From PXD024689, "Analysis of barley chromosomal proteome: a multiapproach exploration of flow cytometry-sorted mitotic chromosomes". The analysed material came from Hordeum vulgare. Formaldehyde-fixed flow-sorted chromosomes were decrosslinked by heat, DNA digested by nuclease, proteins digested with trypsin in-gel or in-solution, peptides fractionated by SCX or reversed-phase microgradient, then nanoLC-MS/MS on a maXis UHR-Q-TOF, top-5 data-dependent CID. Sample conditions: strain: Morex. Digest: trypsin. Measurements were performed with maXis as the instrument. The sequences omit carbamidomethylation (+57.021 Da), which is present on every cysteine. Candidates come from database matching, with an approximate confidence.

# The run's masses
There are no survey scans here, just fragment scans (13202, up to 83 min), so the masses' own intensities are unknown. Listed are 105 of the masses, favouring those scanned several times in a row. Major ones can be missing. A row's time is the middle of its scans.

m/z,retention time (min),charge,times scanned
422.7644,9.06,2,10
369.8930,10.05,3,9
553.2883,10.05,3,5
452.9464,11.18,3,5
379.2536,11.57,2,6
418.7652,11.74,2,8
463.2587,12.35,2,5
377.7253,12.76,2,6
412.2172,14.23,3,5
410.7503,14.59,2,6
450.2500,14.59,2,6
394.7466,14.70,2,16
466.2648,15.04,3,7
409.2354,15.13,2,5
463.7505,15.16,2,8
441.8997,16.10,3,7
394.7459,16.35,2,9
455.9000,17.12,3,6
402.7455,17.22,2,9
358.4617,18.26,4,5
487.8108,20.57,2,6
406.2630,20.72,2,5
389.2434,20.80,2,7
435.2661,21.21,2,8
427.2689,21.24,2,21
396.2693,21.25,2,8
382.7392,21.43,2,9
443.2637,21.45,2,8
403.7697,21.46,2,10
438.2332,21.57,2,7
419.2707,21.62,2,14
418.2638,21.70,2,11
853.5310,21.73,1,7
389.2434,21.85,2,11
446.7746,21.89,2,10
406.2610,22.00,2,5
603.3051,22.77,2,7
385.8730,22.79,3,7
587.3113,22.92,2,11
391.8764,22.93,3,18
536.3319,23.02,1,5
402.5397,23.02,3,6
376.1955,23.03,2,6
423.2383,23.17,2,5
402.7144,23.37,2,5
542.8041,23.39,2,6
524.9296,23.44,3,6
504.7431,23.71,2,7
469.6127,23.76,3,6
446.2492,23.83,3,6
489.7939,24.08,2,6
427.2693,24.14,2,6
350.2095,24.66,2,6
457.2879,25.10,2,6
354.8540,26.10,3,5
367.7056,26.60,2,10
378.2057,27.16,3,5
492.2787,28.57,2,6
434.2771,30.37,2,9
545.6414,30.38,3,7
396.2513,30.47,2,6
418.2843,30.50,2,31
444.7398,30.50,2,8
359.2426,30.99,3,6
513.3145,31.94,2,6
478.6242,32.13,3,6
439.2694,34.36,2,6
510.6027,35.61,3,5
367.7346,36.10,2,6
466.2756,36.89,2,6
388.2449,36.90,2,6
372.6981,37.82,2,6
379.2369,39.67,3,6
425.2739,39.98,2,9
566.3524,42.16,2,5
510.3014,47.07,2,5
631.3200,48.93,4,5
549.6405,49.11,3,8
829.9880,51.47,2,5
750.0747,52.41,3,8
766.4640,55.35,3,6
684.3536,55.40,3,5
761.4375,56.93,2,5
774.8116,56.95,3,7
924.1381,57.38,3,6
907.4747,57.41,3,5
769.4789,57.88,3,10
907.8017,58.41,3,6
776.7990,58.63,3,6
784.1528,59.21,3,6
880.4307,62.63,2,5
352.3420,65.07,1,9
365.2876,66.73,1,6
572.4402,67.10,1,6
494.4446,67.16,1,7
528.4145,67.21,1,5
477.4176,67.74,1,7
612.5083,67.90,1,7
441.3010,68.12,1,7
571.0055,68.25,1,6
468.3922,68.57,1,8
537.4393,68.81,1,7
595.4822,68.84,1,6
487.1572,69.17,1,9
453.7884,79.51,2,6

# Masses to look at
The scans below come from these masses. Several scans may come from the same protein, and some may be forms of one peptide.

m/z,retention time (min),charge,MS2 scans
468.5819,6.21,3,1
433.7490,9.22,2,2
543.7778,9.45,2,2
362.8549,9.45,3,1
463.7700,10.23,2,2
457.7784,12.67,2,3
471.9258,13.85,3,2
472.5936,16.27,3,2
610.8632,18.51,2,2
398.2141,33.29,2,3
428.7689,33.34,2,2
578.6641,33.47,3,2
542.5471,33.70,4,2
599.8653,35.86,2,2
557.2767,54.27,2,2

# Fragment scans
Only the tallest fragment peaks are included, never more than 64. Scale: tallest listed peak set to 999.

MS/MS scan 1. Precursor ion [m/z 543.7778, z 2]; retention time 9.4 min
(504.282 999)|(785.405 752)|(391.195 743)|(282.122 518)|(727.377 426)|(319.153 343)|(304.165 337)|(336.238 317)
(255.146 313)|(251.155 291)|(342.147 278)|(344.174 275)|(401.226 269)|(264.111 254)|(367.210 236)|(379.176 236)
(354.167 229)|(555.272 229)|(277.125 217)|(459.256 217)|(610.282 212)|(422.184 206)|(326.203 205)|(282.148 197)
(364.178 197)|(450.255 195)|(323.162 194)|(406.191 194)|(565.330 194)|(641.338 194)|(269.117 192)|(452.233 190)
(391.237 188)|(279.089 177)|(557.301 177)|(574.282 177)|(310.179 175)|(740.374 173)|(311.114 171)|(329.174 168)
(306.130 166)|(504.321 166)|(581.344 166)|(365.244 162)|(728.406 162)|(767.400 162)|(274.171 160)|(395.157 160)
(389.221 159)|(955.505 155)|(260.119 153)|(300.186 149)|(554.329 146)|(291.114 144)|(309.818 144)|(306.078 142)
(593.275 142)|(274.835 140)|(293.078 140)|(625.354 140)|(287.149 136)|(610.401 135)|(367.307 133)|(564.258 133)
Matched peaks: 304.17 -> y2+ +ER | 391.20 -> y3+ +S | 504.28 -> y4+ +I | 641.34 -> y5+ +H | 785.41 -> y7+ +GS | 955.51 -> y9+ +GI | 767.40 -> y7-H2O+ | 264.11 -> int. GSH-H2O | 282.12 -> int. GSH
Peptide: MGIGSHISER
Match probability: 99%
Alternatives: n/a

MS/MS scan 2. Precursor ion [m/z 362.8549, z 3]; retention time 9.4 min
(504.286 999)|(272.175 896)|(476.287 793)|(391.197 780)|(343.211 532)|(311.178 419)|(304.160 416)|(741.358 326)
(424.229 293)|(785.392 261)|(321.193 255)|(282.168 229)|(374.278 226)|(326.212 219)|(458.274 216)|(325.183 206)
Same neutral mass as scan 1, in a different charge state and at about the same time. Recurring here: that scan's y2+, y3+, y4+ and y7+.
Matched peaks: 304.16 -> y2+ +ER | 391.20 -> y3+ +S | 504.29 -> y4+ +I | 785.39 -> y7+ +GSH
Peptide: MGIGSHISER
Match probability: 90%
Alternatives: n/a

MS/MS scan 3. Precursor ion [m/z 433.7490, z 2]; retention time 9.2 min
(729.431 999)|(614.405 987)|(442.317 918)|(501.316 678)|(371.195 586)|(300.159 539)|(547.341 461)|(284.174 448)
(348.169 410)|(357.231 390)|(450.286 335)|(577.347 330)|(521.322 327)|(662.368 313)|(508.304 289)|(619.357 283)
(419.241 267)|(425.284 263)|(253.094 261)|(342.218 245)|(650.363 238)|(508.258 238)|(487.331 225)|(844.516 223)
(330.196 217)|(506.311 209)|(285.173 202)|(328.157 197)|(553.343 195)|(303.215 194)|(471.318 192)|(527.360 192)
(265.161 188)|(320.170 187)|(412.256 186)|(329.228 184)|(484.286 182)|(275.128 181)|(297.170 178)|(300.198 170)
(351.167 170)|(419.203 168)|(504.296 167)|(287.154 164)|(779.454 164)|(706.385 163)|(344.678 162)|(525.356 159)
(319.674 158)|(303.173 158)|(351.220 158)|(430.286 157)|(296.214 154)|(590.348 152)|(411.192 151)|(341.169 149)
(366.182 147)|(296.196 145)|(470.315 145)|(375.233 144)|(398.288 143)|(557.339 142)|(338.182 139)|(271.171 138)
Matched peaks: 430.29 -> y4+ | 501.32 -> y5+ +A | 614.41 -> y6+ +I | 729.43 -> y7+ +D | 253.09 -> b2+ +HD | 366.18 -> b3+ +I | 508.26 -> b5+ +AA | 342.22 -> y3-NH3+ | 484.29 -> y5-NH3+ | 348.17 -> b3-H2O+ | 419.20 -> b4-H2O+ | 338.18 -> a3+ | 300.16 -> int. DIA | 371.20 -> int. DIAA
Peptide: HDIAALAR
Match probability: 99%
Alternatives: n/a

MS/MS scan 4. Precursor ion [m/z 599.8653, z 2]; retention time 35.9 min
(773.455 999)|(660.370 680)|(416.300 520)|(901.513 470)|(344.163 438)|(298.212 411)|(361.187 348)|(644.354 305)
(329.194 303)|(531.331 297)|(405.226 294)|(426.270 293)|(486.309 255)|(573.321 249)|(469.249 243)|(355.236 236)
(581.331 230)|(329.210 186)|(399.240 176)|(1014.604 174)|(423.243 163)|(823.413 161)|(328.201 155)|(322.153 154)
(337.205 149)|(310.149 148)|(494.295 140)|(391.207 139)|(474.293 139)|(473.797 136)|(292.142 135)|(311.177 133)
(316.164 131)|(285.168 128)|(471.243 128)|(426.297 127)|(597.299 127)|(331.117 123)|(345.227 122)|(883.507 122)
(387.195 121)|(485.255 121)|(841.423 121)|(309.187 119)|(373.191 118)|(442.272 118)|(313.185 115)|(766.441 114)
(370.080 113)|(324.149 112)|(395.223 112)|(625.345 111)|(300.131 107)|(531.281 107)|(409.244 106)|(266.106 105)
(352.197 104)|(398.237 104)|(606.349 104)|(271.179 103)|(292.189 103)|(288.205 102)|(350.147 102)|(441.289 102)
Matched peaks: 288.21 -> y2+ +IR | 416.30 -> y3+ +K | 531.33 -> y4+ +D | 660.37 -> y5+ +E | 773.46 -> y6+ +I | 901.51 -> y7+ +Q | 1014.60 -> y8+ +L | 298.21 -> b3+ +ALL | 426.27 -> b4+ +Q | 271.18 -> y2-NH3+ | 883.51 -> y7-H2O+ | 409.24 -> b4-NH3+ | 355.24 -> int. LLQ
Peptide: ALLQIEDKIR
Match probability: 99%
Alternatives: n/a

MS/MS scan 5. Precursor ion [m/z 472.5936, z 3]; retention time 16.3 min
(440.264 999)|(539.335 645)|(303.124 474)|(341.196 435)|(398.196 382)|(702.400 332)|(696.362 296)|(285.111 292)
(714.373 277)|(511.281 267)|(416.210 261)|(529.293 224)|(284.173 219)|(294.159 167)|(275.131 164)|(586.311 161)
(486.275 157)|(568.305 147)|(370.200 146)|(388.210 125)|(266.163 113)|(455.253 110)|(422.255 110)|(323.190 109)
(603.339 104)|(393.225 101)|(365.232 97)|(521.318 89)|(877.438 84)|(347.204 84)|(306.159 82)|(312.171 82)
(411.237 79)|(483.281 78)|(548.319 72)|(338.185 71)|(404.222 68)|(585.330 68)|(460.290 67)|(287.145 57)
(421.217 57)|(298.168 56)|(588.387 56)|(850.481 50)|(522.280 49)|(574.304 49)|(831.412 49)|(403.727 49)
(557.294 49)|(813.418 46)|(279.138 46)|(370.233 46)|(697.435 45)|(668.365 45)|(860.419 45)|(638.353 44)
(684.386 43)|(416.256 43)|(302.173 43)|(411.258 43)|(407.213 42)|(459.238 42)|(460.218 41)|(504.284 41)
Matched peaks: 323.19 -> y5++ | 702.40 -> y6+ +G | 714.37 -> b6+ | 529.29 -> y4-NH3+ | 684.39 -> y6-H2O+ | 585.33 -> y10-H2O++ | 696.36 -> b6-H2O+
Peptide: MPELRSGVRQSR
Match probability: 60%
Alternatives: n/a

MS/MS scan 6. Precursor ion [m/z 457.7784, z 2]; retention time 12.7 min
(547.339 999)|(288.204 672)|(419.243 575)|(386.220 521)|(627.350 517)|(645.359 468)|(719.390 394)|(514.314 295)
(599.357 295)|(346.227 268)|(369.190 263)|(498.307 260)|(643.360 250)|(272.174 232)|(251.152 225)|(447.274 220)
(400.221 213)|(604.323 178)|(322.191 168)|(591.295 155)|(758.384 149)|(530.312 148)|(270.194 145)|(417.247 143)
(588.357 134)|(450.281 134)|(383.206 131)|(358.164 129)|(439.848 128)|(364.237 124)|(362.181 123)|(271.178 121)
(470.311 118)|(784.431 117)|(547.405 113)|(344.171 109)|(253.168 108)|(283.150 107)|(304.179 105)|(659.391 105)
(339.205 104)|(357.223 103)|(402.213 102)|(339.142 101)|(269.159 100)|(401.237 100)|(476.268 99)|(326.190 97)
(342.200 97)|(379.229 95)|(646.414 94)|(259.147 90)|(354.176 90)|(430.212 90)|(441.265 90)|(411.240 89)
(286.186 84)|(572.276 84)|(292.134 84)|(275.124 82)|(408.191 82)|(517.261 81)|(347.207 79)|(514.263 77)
Matched peaks: 288.20 -> y2+ +LR | 417.25 -> y3+ +E | 645.36 -> y5+ +VE | 401.24 -> y6++ +R | 270.19 -> b2+ +LR | 498.31 -> b4+ +VE | 627.35 -> b5+ +E | 271.18 -> y2-NH3+ | 400.22 -> y3-NH3+ | 784.43 -> y6-NH3+ | 253.17 -> b2-NH3+ | 470.31 -> a4+ | 599.36 -> a5+ | 358.16 -> int. VEE | 514.26 -> int. RVEE
Peptide: LRVEELR
Match probability: 45%
Alternatives: IRIDEIR (confidence 40%)

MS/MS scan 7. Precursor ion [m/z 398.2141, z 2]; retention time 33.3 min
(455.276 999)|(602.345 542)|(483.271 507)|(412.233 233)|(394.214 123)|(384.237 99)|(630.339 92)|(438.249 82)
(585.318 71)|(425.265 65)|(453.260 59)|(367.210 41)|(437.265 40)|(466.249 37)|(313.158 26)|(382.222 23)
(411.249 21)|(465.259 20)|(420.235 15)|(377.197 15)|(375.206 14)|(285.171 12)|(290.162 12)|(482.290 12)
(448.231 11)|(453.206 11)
Matched peaks: no ion series assigned
Peptide: not identified

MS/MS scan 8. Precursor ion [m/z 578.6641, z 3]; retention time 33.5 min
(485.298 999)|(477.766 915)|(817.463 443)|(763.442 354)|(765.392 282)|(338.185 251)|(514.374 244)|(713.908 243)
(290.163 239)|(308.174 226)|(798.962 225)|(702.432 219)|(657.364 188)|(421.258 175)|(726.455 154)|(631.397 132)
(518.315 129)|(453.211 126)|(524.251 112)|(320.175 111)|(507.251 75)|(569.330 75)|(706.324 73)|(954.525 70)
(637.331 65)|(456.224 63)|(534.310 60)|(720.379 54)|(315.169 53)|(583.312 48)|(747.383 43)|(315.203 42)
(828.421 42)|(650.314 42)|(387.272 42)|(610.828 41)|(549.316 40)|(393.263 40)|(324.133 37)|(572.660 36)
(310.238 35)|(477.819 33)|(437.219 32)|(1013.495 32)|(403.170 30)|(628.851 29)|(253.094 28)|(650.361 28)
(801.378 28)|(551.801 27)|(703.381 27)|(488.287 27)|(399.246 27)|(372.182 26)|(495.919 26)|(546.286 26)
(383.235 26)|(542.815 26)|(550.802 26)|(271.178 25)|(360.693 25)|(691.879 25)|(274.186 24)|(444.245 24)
Matched peaks: 514.37 -> y4+ | 315.20 -> y5++ +D | 726.46 -> y6+ +P | 485.30 -> y8++ +SR | 542.82 -> y9++ +D | 628.85 -> y11++ +AT | 657.36 -> y12++ +G | 713.91 -> y13++ +L | 763.44 -> y14++ +V | 798.96 -> y15++ +A | 308.17 -> b3+ +HAV | 421.26 -> b4+ +L | 549.32 -> b6+ +GA | 650.36 -> b7+ +T | 765.39 -> b8+ +D | 271.18 -> y2-NH3+ | 290.16 -> b3-H2O+ | 747.38 -> b8-H2O+ | 393.26 -> a4+ | 572.66 -> precursor-H2O+++ | 456.22 -> int. DSRP
Peptide: HAVLGATDSRPDLILR
Match probability: 99%
Alternatives: n/a
Probably co-isolated: SLHDAIMIVR (2+), giving 274.19 -> y2+ | 338.19 -> b3+ | 387.27 -> y3+ | 453.21 -> b4+ | 518.32 -> y4+ | 524.25 -> b5+ | 631.40 -> y5+ | 637.33 -> b6+ | 702.43 -> y6+ | 817.46 -> y7+ | 954.53 -> y8+

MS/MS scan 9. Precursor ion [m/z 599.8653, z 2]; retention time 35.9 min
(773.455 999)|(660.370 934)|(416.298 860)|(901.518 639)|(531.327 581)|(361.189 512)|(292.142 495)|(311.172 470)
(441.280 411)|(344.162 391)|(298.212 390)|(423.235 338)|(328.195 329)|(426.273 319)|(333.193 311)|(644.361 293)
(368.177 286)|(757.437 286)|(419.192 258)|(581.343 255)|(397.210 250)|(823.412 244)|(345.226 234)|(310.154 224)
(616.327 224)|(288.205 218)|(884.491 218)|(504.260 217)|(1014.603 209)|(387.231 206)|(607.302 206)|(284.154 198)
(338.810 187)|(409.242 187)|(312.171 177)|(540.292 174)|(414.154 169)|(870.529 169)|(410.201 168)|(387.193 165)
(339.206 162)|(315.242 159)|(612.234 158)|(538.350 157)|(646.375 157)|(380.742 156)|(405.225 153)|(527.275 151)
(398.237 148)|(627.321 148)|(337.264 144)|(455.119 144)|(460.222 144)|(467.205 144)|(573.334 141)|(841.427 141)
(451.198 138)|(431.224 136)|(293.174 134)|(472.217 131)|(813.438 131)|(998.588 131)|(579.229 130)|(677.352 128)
The same precursor as scan 4 and at about the same time. Shared peaks include that scan's b4+, y2+, y3+, y4+, y5+, y6+, y7+ and y8+.
Matched peaks: 288.21 -> y2+ +IR | 416.30 -> y3+ +K | 531.33 -> y4+ +D | 660.37 -> y5+ +E | 773.46 -> y6+ +I | 387.23 -> y6++ | 901.52 -> y7+ +Q | 1014.60 -> y8+ +L | 298.21 -> b3+ +ALL | 426.27 -> b4+ +Q | 884.49 -> y7-NH3+ | 409.24 -> b4-NH3+
Peptide: ALLQIEDKIR
Match probability: 99%
Alternatives: n/a

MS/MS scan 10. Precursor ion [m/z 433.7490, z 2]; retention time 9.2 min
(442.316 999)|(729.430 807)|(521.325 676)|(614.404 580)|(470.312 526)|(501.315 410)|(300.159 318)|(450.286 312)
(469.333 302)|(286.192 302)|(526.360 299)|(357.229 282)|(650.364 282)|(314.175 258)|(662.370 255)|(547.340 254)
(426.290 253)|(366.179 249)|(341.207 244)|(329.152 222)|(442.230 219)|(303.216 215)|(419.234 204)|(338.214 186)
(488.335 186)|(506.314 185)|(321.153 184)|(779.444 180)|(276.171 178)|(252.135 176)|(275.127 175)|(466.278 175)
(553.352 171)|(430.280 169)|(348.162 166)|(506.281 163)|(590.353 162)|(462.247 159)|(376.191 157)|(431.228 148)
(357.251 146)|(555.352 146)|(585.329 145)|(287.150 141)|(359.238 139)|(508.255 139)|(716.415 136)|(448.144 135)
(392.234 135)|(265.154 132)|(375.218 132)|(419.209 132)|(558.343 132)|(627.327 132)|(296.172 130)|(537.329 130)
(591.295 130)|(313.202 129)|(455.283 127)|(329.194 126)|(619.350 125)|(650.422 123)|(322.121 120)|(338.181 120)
The same precursor as scan 3 and at about the same time. Shared peaks include scan 3's b3+, b5+, y4+, y5+, y6+ and y7+.
Matched peaks: 359.24 -> y3+ +LAR | 430.28 -> y4+ +A | 501.32 -> y5+ +A | 614.40 -> y6+ +I | 729.43 -> y7+ +D | 366.18 -> b3+ +HDI | 508.26 -> b5+ +AA | 419.21 -> b4-H2O+ | 338.18 -> a3+
Peptide: HDIAALAR
Match probability: 99%
Alternatives: n/a

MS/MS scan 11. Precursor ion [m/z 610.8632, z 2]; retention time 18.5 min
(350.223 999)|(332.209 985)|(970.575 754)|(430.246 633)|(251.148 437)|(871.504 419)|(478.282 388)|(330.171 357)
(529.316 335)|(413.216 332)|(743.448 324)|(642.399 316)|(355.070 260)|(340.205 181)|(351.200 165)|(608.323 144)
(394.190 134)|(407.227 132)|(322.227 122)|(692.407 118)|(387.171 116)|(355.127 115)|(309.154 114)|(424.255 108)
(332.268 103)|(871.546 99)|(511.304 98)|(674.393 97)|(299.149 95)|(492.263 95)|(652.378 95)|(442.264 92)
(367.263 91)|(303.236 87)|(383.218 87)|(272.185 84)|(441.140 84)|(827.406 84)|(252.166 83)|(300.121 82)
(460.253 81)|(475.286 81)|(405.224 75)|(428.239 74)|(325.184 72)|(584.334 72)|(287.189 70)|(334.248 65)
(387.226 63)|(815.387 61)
Matched peaks: 430.25 -> y4+ | 529.32 -> y5+ +V | 642.40 -> y6+ +I | 743.45 -> y7+ +T | 871.50 -> y8+ +Q | 970.58 -> y9+ +V | 251.15 -> b2+ +HL | 350.22 -> b3+ +V | 478.28 -> b4+ +Q | 692.41 -> b6+ +TI | 413.22 -> y4-NH3+ | 511.30 -> y5-H2O+ | 332.21 -> b3-H2O+ | 322.23 -> a3+
Peptide: HLVQTIVPGTR
Match probability: 99%
Alternatives: n/a

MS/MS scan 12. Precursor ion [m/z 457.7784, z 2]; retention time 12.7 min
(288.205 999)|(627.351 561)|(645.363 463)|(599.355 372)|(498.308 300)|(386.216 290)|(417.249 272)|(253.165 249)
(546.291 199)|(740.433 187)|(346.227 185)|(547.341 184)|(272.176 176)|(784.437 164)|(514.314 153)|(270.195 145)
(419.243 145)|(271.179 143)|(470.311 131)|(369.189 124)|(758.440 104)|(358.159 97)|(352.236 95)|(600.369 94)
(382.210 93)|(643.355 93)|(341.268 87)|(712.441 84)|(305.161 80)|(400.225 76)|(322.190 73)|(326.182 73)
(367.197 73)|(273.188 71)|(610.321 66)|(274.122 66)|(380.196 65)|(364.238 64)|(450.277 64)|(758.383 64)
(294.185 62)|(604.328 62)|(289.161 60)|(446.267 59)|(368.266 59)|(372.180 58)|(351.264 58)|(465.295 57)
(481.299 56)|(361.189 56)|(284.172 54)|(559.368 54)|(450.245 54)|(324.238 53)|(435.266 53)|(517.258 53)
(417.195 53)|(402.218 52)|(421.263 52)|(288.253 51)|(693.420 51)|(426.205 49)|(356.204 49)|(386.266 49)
Matched peaks: 288.21 -> y2+ +LR | 417.25 -> y3+ +E | 546.29 -> y4+ +E | 645.36 -> y5+ +V | 270.20 -> b2+ +LR | 498.31 -> b4+ +VE | 627.35 -> b5+ +E | 740.43 -> b6+ +L | 271.18 -> y2-NH3+ | 400.23 -> y3-NH3+ | 784.44 -> y6-NH3+ | 253.17 -> b2-NH3+ | 352.24 -> b3-NH3+ | 610.32 -> b5-NH3+ | 341.27 -> a3+ | 470.31 -> a4+ | 599.36 -> a5+ | 712.44 -> a6+ | 372.18 -> int. EEL
Peptide: LRVEELR
Match probability: 95%
Alternatives: n/a

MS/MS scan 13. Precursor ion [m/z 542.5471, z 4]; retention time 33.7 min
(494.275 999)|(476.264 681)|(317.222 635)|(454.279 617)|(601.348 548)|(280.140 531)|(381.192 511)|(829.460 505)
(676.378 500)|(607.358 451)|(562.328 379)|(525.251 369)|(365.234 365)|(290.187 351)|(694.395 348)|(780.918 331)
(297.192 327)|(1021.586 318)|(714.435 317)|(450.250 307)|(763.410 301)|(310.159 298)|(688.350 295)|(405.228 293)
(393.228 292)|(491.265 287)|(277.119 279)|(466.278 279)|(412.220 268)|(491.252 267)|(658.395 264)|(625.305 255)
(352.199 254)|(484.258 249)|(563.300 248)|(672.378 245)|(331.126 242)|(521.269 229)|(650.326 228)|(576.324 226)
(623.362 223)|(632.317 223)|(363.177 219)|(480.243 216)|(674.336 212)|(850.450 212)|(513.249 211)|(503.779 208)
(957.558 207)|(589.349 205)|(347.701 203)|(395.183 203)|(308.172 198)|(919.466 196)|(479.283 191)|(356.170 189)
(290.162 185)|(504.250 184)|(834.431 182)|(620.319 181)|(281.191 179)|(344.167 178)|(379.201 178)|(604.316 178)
Matched peaks: 317.22 -> y3+ +AVK | 454.28 -> y4+ +H | 601.35 -> y5+ +F | 714.44 -> y6+ +L | 829.46 -> y7+ +D | 957.56 -> y8+ +K | 479.28 -> y8++ | 780.92 -> y15++ | 393.23 -> b4+ | 494.28 -> b5+ +T | 607.36 -> b6+ +L | 694.40 -> b7+ +S | 347.70 -> b7++ | 476.26 -> b5-H2O+ | 589.35 -> b6-H2O+ | 676.38 -> b7-H2O+ | 763.41 -> b8-H2O+ | 850.45 -> b9-H2O+ | 365.23 -> a4+ | 466.28 -> a5+ | 280.14 -> int. AAH | 297.19 -> int. PAK | 308.17 -> int. HAV | 352.20 -> int. HTL | 381.19 -> int. AAHT | 412.22 -> int. PAKD | 513.25 -> int. DLFH | 672.38 -> int. PAKDLF
Peptide: LAAHTLSSSSSPAKDLFHAVK
Match probability: 99%
Alternatives: n/a

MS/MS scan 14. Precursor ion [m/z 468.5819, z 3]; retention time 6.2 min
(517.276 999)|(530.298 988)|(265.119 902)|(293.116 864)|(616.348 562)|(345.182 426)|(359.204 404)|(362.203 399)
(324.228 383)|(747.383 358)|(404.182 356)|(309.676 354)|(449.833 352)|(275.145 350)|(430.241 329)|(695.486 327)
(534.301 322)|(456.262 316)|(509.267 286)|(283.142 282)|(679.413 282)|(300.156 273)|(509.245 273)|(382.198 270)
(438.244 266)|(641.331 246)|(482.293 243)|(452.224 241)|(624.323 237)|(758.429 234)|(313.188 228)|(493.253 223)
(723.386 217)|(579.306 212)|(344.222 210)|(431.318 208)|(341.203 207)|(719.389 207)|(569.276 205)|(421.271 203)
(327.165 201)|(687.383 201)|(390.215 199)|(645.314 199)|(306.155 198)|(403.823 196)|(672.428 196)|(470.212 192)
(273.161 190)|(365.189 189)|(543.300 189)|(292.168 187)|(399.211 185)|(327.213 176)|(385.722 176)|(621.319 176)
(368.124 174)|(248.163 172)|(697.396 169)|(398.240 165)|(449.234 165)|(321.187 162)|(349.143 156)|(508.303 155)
Matched peaks: 359.20 -> y3+ +PSR | 430.24 -> y4+ +A | 517.28 -> y5+ +S | 616.35 -> y6+ +V | 687.38 -> y7+ +A | 758.43 -> y8+ +A | 452.22 -> b4+ | 509.25 -> b5+ +G | 300.16 -> y6-NH3++
Peptide: SHNLGHAAVSAPSR
Match probability: 99%
Alternatives: n/a

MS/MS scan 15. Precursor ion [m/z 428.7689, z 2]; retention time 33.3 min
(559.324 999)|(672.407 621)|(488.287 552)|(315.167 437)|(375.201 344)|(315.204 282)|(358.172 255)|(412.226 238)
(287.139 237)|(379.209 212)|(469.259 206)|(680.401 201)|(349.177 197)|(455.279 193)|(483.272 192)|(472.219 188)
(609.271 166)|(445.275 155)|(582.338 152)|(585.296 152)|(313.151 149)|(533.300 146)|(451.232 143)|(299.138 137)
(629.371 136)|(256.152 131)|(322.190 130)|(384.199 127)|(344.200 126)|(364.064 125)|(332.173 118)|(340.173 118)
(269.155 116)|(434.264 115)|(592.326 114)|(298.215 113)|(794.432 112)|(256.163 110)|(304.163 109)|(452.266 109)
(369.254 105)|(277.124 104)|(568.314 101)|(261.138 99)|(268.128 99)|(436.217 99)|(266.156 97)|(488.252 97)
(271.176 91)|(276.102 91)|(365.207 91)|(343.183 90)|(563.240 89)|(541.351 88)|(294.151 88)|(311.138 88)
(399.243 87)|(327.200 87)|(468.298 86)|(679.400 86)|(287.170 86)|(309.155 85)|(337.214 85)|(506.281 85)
Matched peaks: 304.16 -> y2+ +ER | 375.20 -> y3+ +A | 488.29 -> y4+ +L | 559.32 -> y5+ +A | 672.41 -> y6+ +L | 298.22 -> b3+ +ALL | 369.25 -> b4+ +A | 287.14 -> y2-NH3+ | 358.17 -> y3-NH3+
Peptide: ALLALAER
Match probability: 99%
Alternatives: n/a

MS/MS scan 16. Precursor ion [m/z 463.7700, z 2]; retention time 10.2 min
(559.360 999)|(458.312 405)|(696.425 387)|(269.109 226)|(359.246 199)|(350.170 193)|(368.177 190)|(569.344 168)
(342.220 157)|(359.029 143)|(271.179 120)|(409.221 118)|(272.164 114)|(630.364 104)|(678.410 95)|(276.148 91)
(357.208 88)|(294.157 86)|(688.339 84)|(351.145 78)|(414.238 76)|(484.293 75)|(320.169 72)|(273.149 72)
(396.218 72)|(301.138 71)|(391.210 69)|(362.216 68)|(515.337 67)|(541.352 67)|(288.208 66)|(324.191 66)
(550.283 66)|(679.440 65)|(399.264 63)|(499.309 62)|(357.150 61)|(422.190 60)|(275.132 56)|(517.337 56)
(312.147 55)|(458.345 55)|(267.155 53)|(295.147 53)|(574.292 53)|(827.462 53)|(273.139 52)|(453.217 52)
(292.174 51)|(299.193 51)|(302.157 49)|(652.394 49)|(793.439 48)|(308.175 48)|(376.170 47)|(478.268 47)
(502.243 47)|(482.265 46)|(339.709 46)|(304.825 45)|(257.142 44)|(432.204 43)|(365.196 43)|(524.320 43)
Matched peaks: 288.21 -> y2+ +LR | 359.25 -> y3+ +A | 458.31 -> y4+ +V | 559.36 -> y5+ +T | 696.43 -> y6+ +H | 827.46 -> y7+ +M | 414.24 -> y7++ | 368.18 -> b3+ +VMH | 320.17 -> b6++ +TVA | 271.18 -> y2-NH3+ | 342.22 -> y3-NH3+ | 541.35 -> y5-H2O+ | 678.41 -> y6-H2O+ | 339.71 -> y6-H2O++ | 350.17 -> b3-H2O+ | 550.28 -> b5-H2O+ | 269.11 -> int. MH | 272.16 -> int. TVA | 409.22 -> int. HTVA
Peptide: VMHTVALR
Match probability: 99%
Alternatives: n/a

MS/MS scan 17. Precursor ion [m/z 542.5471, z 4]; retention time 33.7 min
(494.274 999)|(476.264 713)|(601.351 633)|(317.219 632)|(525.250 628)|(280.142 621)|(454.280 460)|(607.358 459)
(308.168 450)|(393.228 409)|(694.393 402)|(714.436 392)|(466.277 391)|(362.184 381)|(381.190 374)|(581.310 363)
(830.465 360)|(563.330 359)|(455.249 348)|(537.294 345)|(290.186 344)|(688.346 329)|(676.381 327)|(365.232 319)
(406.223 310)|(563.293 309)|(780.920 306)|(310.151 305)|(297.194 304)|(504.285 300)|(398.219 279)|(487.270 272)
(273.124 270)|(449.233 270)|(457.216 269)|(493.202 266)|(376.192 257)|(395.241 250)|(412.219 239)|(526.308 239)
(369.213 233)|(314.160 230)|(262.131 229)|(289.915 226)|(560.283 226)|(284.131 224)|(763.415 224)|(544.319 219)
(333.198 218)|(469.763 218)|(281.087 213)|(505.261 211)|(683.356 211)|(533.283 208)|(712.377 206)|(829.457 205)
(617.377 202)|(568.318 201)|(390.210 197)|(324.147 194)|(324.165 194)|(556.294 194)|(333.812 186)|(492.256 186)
Same precursor as scan 13 and at about the same time. Shared peaks include that scan's b6+, b7+, y3+, y4+, y5+, y6+, y7+ and y15++.
Matched peaks: 317.22 -> y3+ +AVK | 454.28 -> y4+ +H | 601.35 -> y5+ +F | 714.44 -> y6+ +L | 829.46 -> y7+ +D | 563.33 -> y10++ +PAK | 780.92 -> y15++ | 393.23 -> b4+ | 494.27 -> b5+ +T | 607.36 -> b6+ +L | 694.39 -> b7+ +S | 406.22 -> y7-H2O++ | 476.26 -> b5-H2O+ | 676.38 -> b7-H2O+ | 763.42 -> b8-H2O+ | 365.23 -> a4+ | 466.28 -> a5+ | 280.14 -> int. AAH | 297.19 -> int. PAK | 310.15 -> int. AHT | 381.19 -> int. AAHT | 398.22 -> int. LFH | 412.22 -> int. PAKD | 504.29 -> int. KDLF
Peptide: LAAHTLSSSSSPAKDLFHAVK
Match probability: 99%
Alternatives: n/a

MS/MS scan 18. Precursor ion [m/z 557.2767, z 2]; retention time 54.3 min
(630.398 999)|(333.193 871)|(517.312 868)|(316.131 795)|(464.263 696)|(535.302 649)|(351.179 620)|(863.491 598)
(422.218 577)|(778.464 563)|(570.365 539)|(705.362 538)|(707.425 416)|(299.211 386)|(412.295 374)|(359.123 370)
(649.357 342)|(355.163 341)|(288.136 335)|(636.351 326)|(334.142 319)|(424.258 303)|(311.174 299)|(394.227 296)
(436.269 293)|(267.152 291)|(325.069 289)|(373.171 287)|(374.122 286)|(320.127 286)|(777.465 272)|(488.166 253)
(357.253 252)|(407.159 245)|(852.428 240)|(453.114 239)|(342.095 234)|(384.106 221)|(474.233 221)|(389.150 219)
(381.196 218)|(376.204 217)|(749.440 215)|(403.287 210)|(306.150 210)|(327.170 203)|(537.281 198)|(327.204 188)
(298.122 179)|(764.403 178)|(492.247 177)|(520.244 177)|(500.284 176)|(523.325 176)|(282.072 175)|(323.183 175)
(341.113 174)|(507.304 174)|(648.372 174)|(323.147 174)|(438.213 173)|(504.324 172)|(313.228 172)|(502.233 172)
Matched peaks: 333.19 -> y2+ +KW | 705.36 -> y6+ | 852.43 -> y7+ +F | 520.24 -> y9-NH3++
Peptide: GGFFGDSIKW
Match probability: 65%
Alternatives: n/a

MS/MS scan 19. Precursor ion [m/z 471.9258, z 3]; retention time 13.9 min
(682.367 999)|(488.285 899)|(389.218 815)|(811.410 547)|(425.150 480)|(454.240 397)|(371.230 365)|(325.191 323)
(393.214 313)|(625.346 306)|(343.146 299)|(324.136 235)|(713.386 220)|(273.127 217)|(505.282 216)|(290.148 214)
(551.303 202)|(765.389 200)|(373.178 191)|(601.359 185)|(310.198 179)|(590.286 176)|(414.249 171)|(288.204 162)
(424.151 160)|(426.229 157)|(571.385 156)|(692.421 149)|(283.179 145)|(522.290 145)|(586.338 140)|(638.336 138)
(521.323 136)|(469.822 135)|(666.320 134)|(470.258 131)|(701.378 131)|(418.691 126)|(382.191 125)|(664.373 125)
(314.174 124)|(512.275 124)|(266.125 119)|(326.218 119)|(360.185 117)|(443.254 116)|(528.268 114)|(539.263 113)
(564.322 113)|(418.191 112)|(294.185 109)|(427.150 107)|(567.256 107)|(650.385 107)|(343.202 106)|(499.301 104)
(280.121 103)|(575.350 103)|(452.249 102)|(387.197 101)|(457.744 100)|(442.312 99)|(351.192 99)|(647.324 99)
Matched peaks: 290.15 -> y2+ +DR | 389.22 -> y3+ +V | 488.29 -> y4+ +V | 625.35 -> y5+ +H | 682.37 -> y6+ +G | 811.41 -> y7+ +E | 470.26 -> y8++ +K | 314.17 -> int. VVD | 343.20 -> int. VDK
Peptide: FLVDKEGHVVDR
Match probability: 99%
Alternatives: n/a

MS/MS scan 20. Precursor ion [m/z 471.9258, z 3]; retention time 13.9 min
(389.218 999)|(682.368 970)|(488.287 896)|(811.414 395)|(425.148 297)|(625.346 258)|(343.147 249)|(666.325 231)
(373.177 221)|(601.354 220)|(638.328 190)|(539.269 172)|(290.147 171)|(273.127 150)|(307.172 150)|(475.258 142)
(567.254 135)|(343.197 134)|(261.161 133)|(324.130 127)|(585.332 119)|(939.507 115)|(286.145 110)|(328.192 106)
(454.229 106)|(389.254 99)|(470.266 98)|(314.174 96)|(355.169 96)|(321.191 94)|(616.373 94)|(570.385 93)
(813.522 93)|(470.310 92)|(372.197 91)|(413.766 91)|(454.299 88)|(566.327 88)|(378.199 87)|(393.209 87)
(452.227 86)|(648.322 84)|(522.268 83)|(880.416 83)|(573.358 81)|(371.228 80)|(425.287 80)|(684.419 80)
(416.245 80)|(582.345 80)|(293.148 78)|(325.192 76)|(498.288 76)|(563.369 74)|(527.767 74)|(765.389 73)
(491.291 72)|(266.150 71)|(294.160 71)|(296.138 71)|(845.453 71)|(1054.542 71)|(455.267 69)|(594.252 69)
The same precursor as scan 19 and at about the same time. The peaks in common include that scan's y2+, y3+, y4+, y5+, y6+ and y7+.
Matched peaks: 290.15 -> y2+ +DR | 389.22 -> y3+ +V | 488.29 -> y4+ +V | 625.35 -> y5+ +H | 682.37 -> y6+ +G | 811.41 -> y7+ +E | 939.51 -> y8+ +K | 1054.54 -> y9+ +D | 527.77 -> y9++ | 261.16 -> b2+ +FL | 475.26 -> b4+ +VD | 294.16 -> int. GHV | 314.17 -> int. VVD | 324.13 -> int. EGH | 343.20 -> int. VDK | 373.18 -> int. DKE | 452.23 -> int. KEGH
Peptide: FLVDKEGHVVDR
Match probability: 99%
Alternatives: n/a

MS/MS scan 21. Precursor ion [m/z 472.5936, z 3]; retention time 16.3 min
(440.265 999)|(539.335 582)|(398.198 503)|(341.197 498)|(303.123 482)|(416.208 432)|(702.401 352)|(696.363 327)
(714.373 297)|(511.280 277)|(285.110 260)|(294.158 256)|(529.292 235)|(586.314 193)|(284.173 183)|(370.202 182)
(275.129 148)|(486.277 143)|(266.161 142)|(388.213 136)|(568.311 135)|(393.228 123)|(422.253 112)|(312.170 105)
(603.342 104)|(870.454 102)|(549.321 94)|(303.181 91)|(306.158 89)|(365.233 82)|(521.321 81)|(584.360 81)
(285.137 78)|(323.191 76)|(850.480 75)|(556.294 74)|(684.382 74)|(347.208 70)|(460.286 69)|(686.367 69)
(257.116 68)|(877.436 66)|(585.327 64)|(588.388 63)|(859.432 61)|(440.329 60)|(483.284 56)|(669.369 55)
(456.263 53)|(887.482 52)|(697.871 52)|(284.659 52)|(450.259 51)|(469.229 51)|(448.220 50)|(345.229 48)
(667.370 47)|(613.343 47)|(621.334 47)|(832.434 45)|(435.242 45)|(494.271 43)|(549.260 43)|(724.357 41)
Matched peaks: 323.19 -> y5++ | 702.40 -> y6+ +G | 714.37 -> b6+ | 870.45 -> b8+ +GV | 621.33 -> b11++ +RQS | 529.29 -> y4-NH3+ | 684.38 -> y6-H2O+ | 585.33 -> y10-H2O++ | 696.36 -> b6-H2O+ | 686.37 -> a6+
Peptide: MPELRSGVRQSR
Match probability: 90%
Alternatives: n/a

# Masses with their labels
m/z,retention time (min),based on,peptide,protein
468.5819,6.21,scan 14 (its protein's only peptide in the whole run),SHNLGHAAVSAPSR,C3H1-type domain-containing protein (A0A8I6XDB4) (rests on one peptide)
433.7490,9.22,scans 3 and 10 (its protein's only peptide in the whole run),HDIAALAR,threonine synthase (F2D4Q6) (rests on one peptide)
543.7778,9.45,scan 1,MGIGSHISER,DNA replication licensing factor MCM5 (A0A8I6Y5P6)
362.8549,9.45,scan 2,MGIGSHISER,DNA replication licensing factor MCM5 (A0A8I6Y5P6)
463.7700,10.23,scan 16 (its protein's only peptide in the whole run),VMHTVALR,Pyruvate kinase (A0A8I6X8L4) (rests on one peptide)
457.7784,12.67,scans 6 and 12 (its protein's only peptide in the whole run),LRVEELR,Poly [ADP-ribose] polymerase (A0A8I6YYL2) (rests on one peptide)
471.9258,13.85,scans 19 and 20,FLVDKEGHVVDR,Glutathione peroxidase (A0A8I6WH86)
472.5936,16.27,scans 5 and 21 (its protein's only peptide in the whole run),MPELRSGVRQSR,non-specific serine/threonine protein kinase (F2D631) (rests on one peptide)
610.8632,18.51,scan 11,HLVQTIVPGTR,DNA replication licensing factor MCM5 (A0A8I6Y5P6)
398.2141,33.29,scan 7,no label,-
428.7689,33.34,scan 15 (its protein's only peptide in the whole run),ALLALAER,Pre-mRNA-processing factor 19 (A0A8I6WH07) (rests on one peptide)
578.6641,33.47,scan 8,HAVLGATDSRPDLILR,Histone-binding protein RBBP4-like N-terminal domain-containing protein (A0A8I7BA84)
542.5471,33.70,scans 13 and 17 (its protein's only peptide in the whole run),LAAHTLSSSSSPAKDLFHAVK,Dolichyl-diphosphooligosaccharide--protein glycosyltransferase subunit 2 (A0A8I7BAU1) (rests on one peptide)
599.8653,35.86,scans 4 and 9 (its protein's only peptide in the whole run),ALLQIEDKIR,Predicted protein (F2EAY4) (rests on one peptide)
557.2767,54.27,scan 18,GGFFGDSIKW (uncertain),"Glutathione peroxidase (A0A8I6WH86), if the peptide is right"

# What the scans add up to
- Scans 1, 2 and 11: 2 peptides of DNA replication licensing factor MCM5 (LOC123402556, A0A8I6Y5P6). These scans cover residues 250-260 and 678-687 of its 729 residues.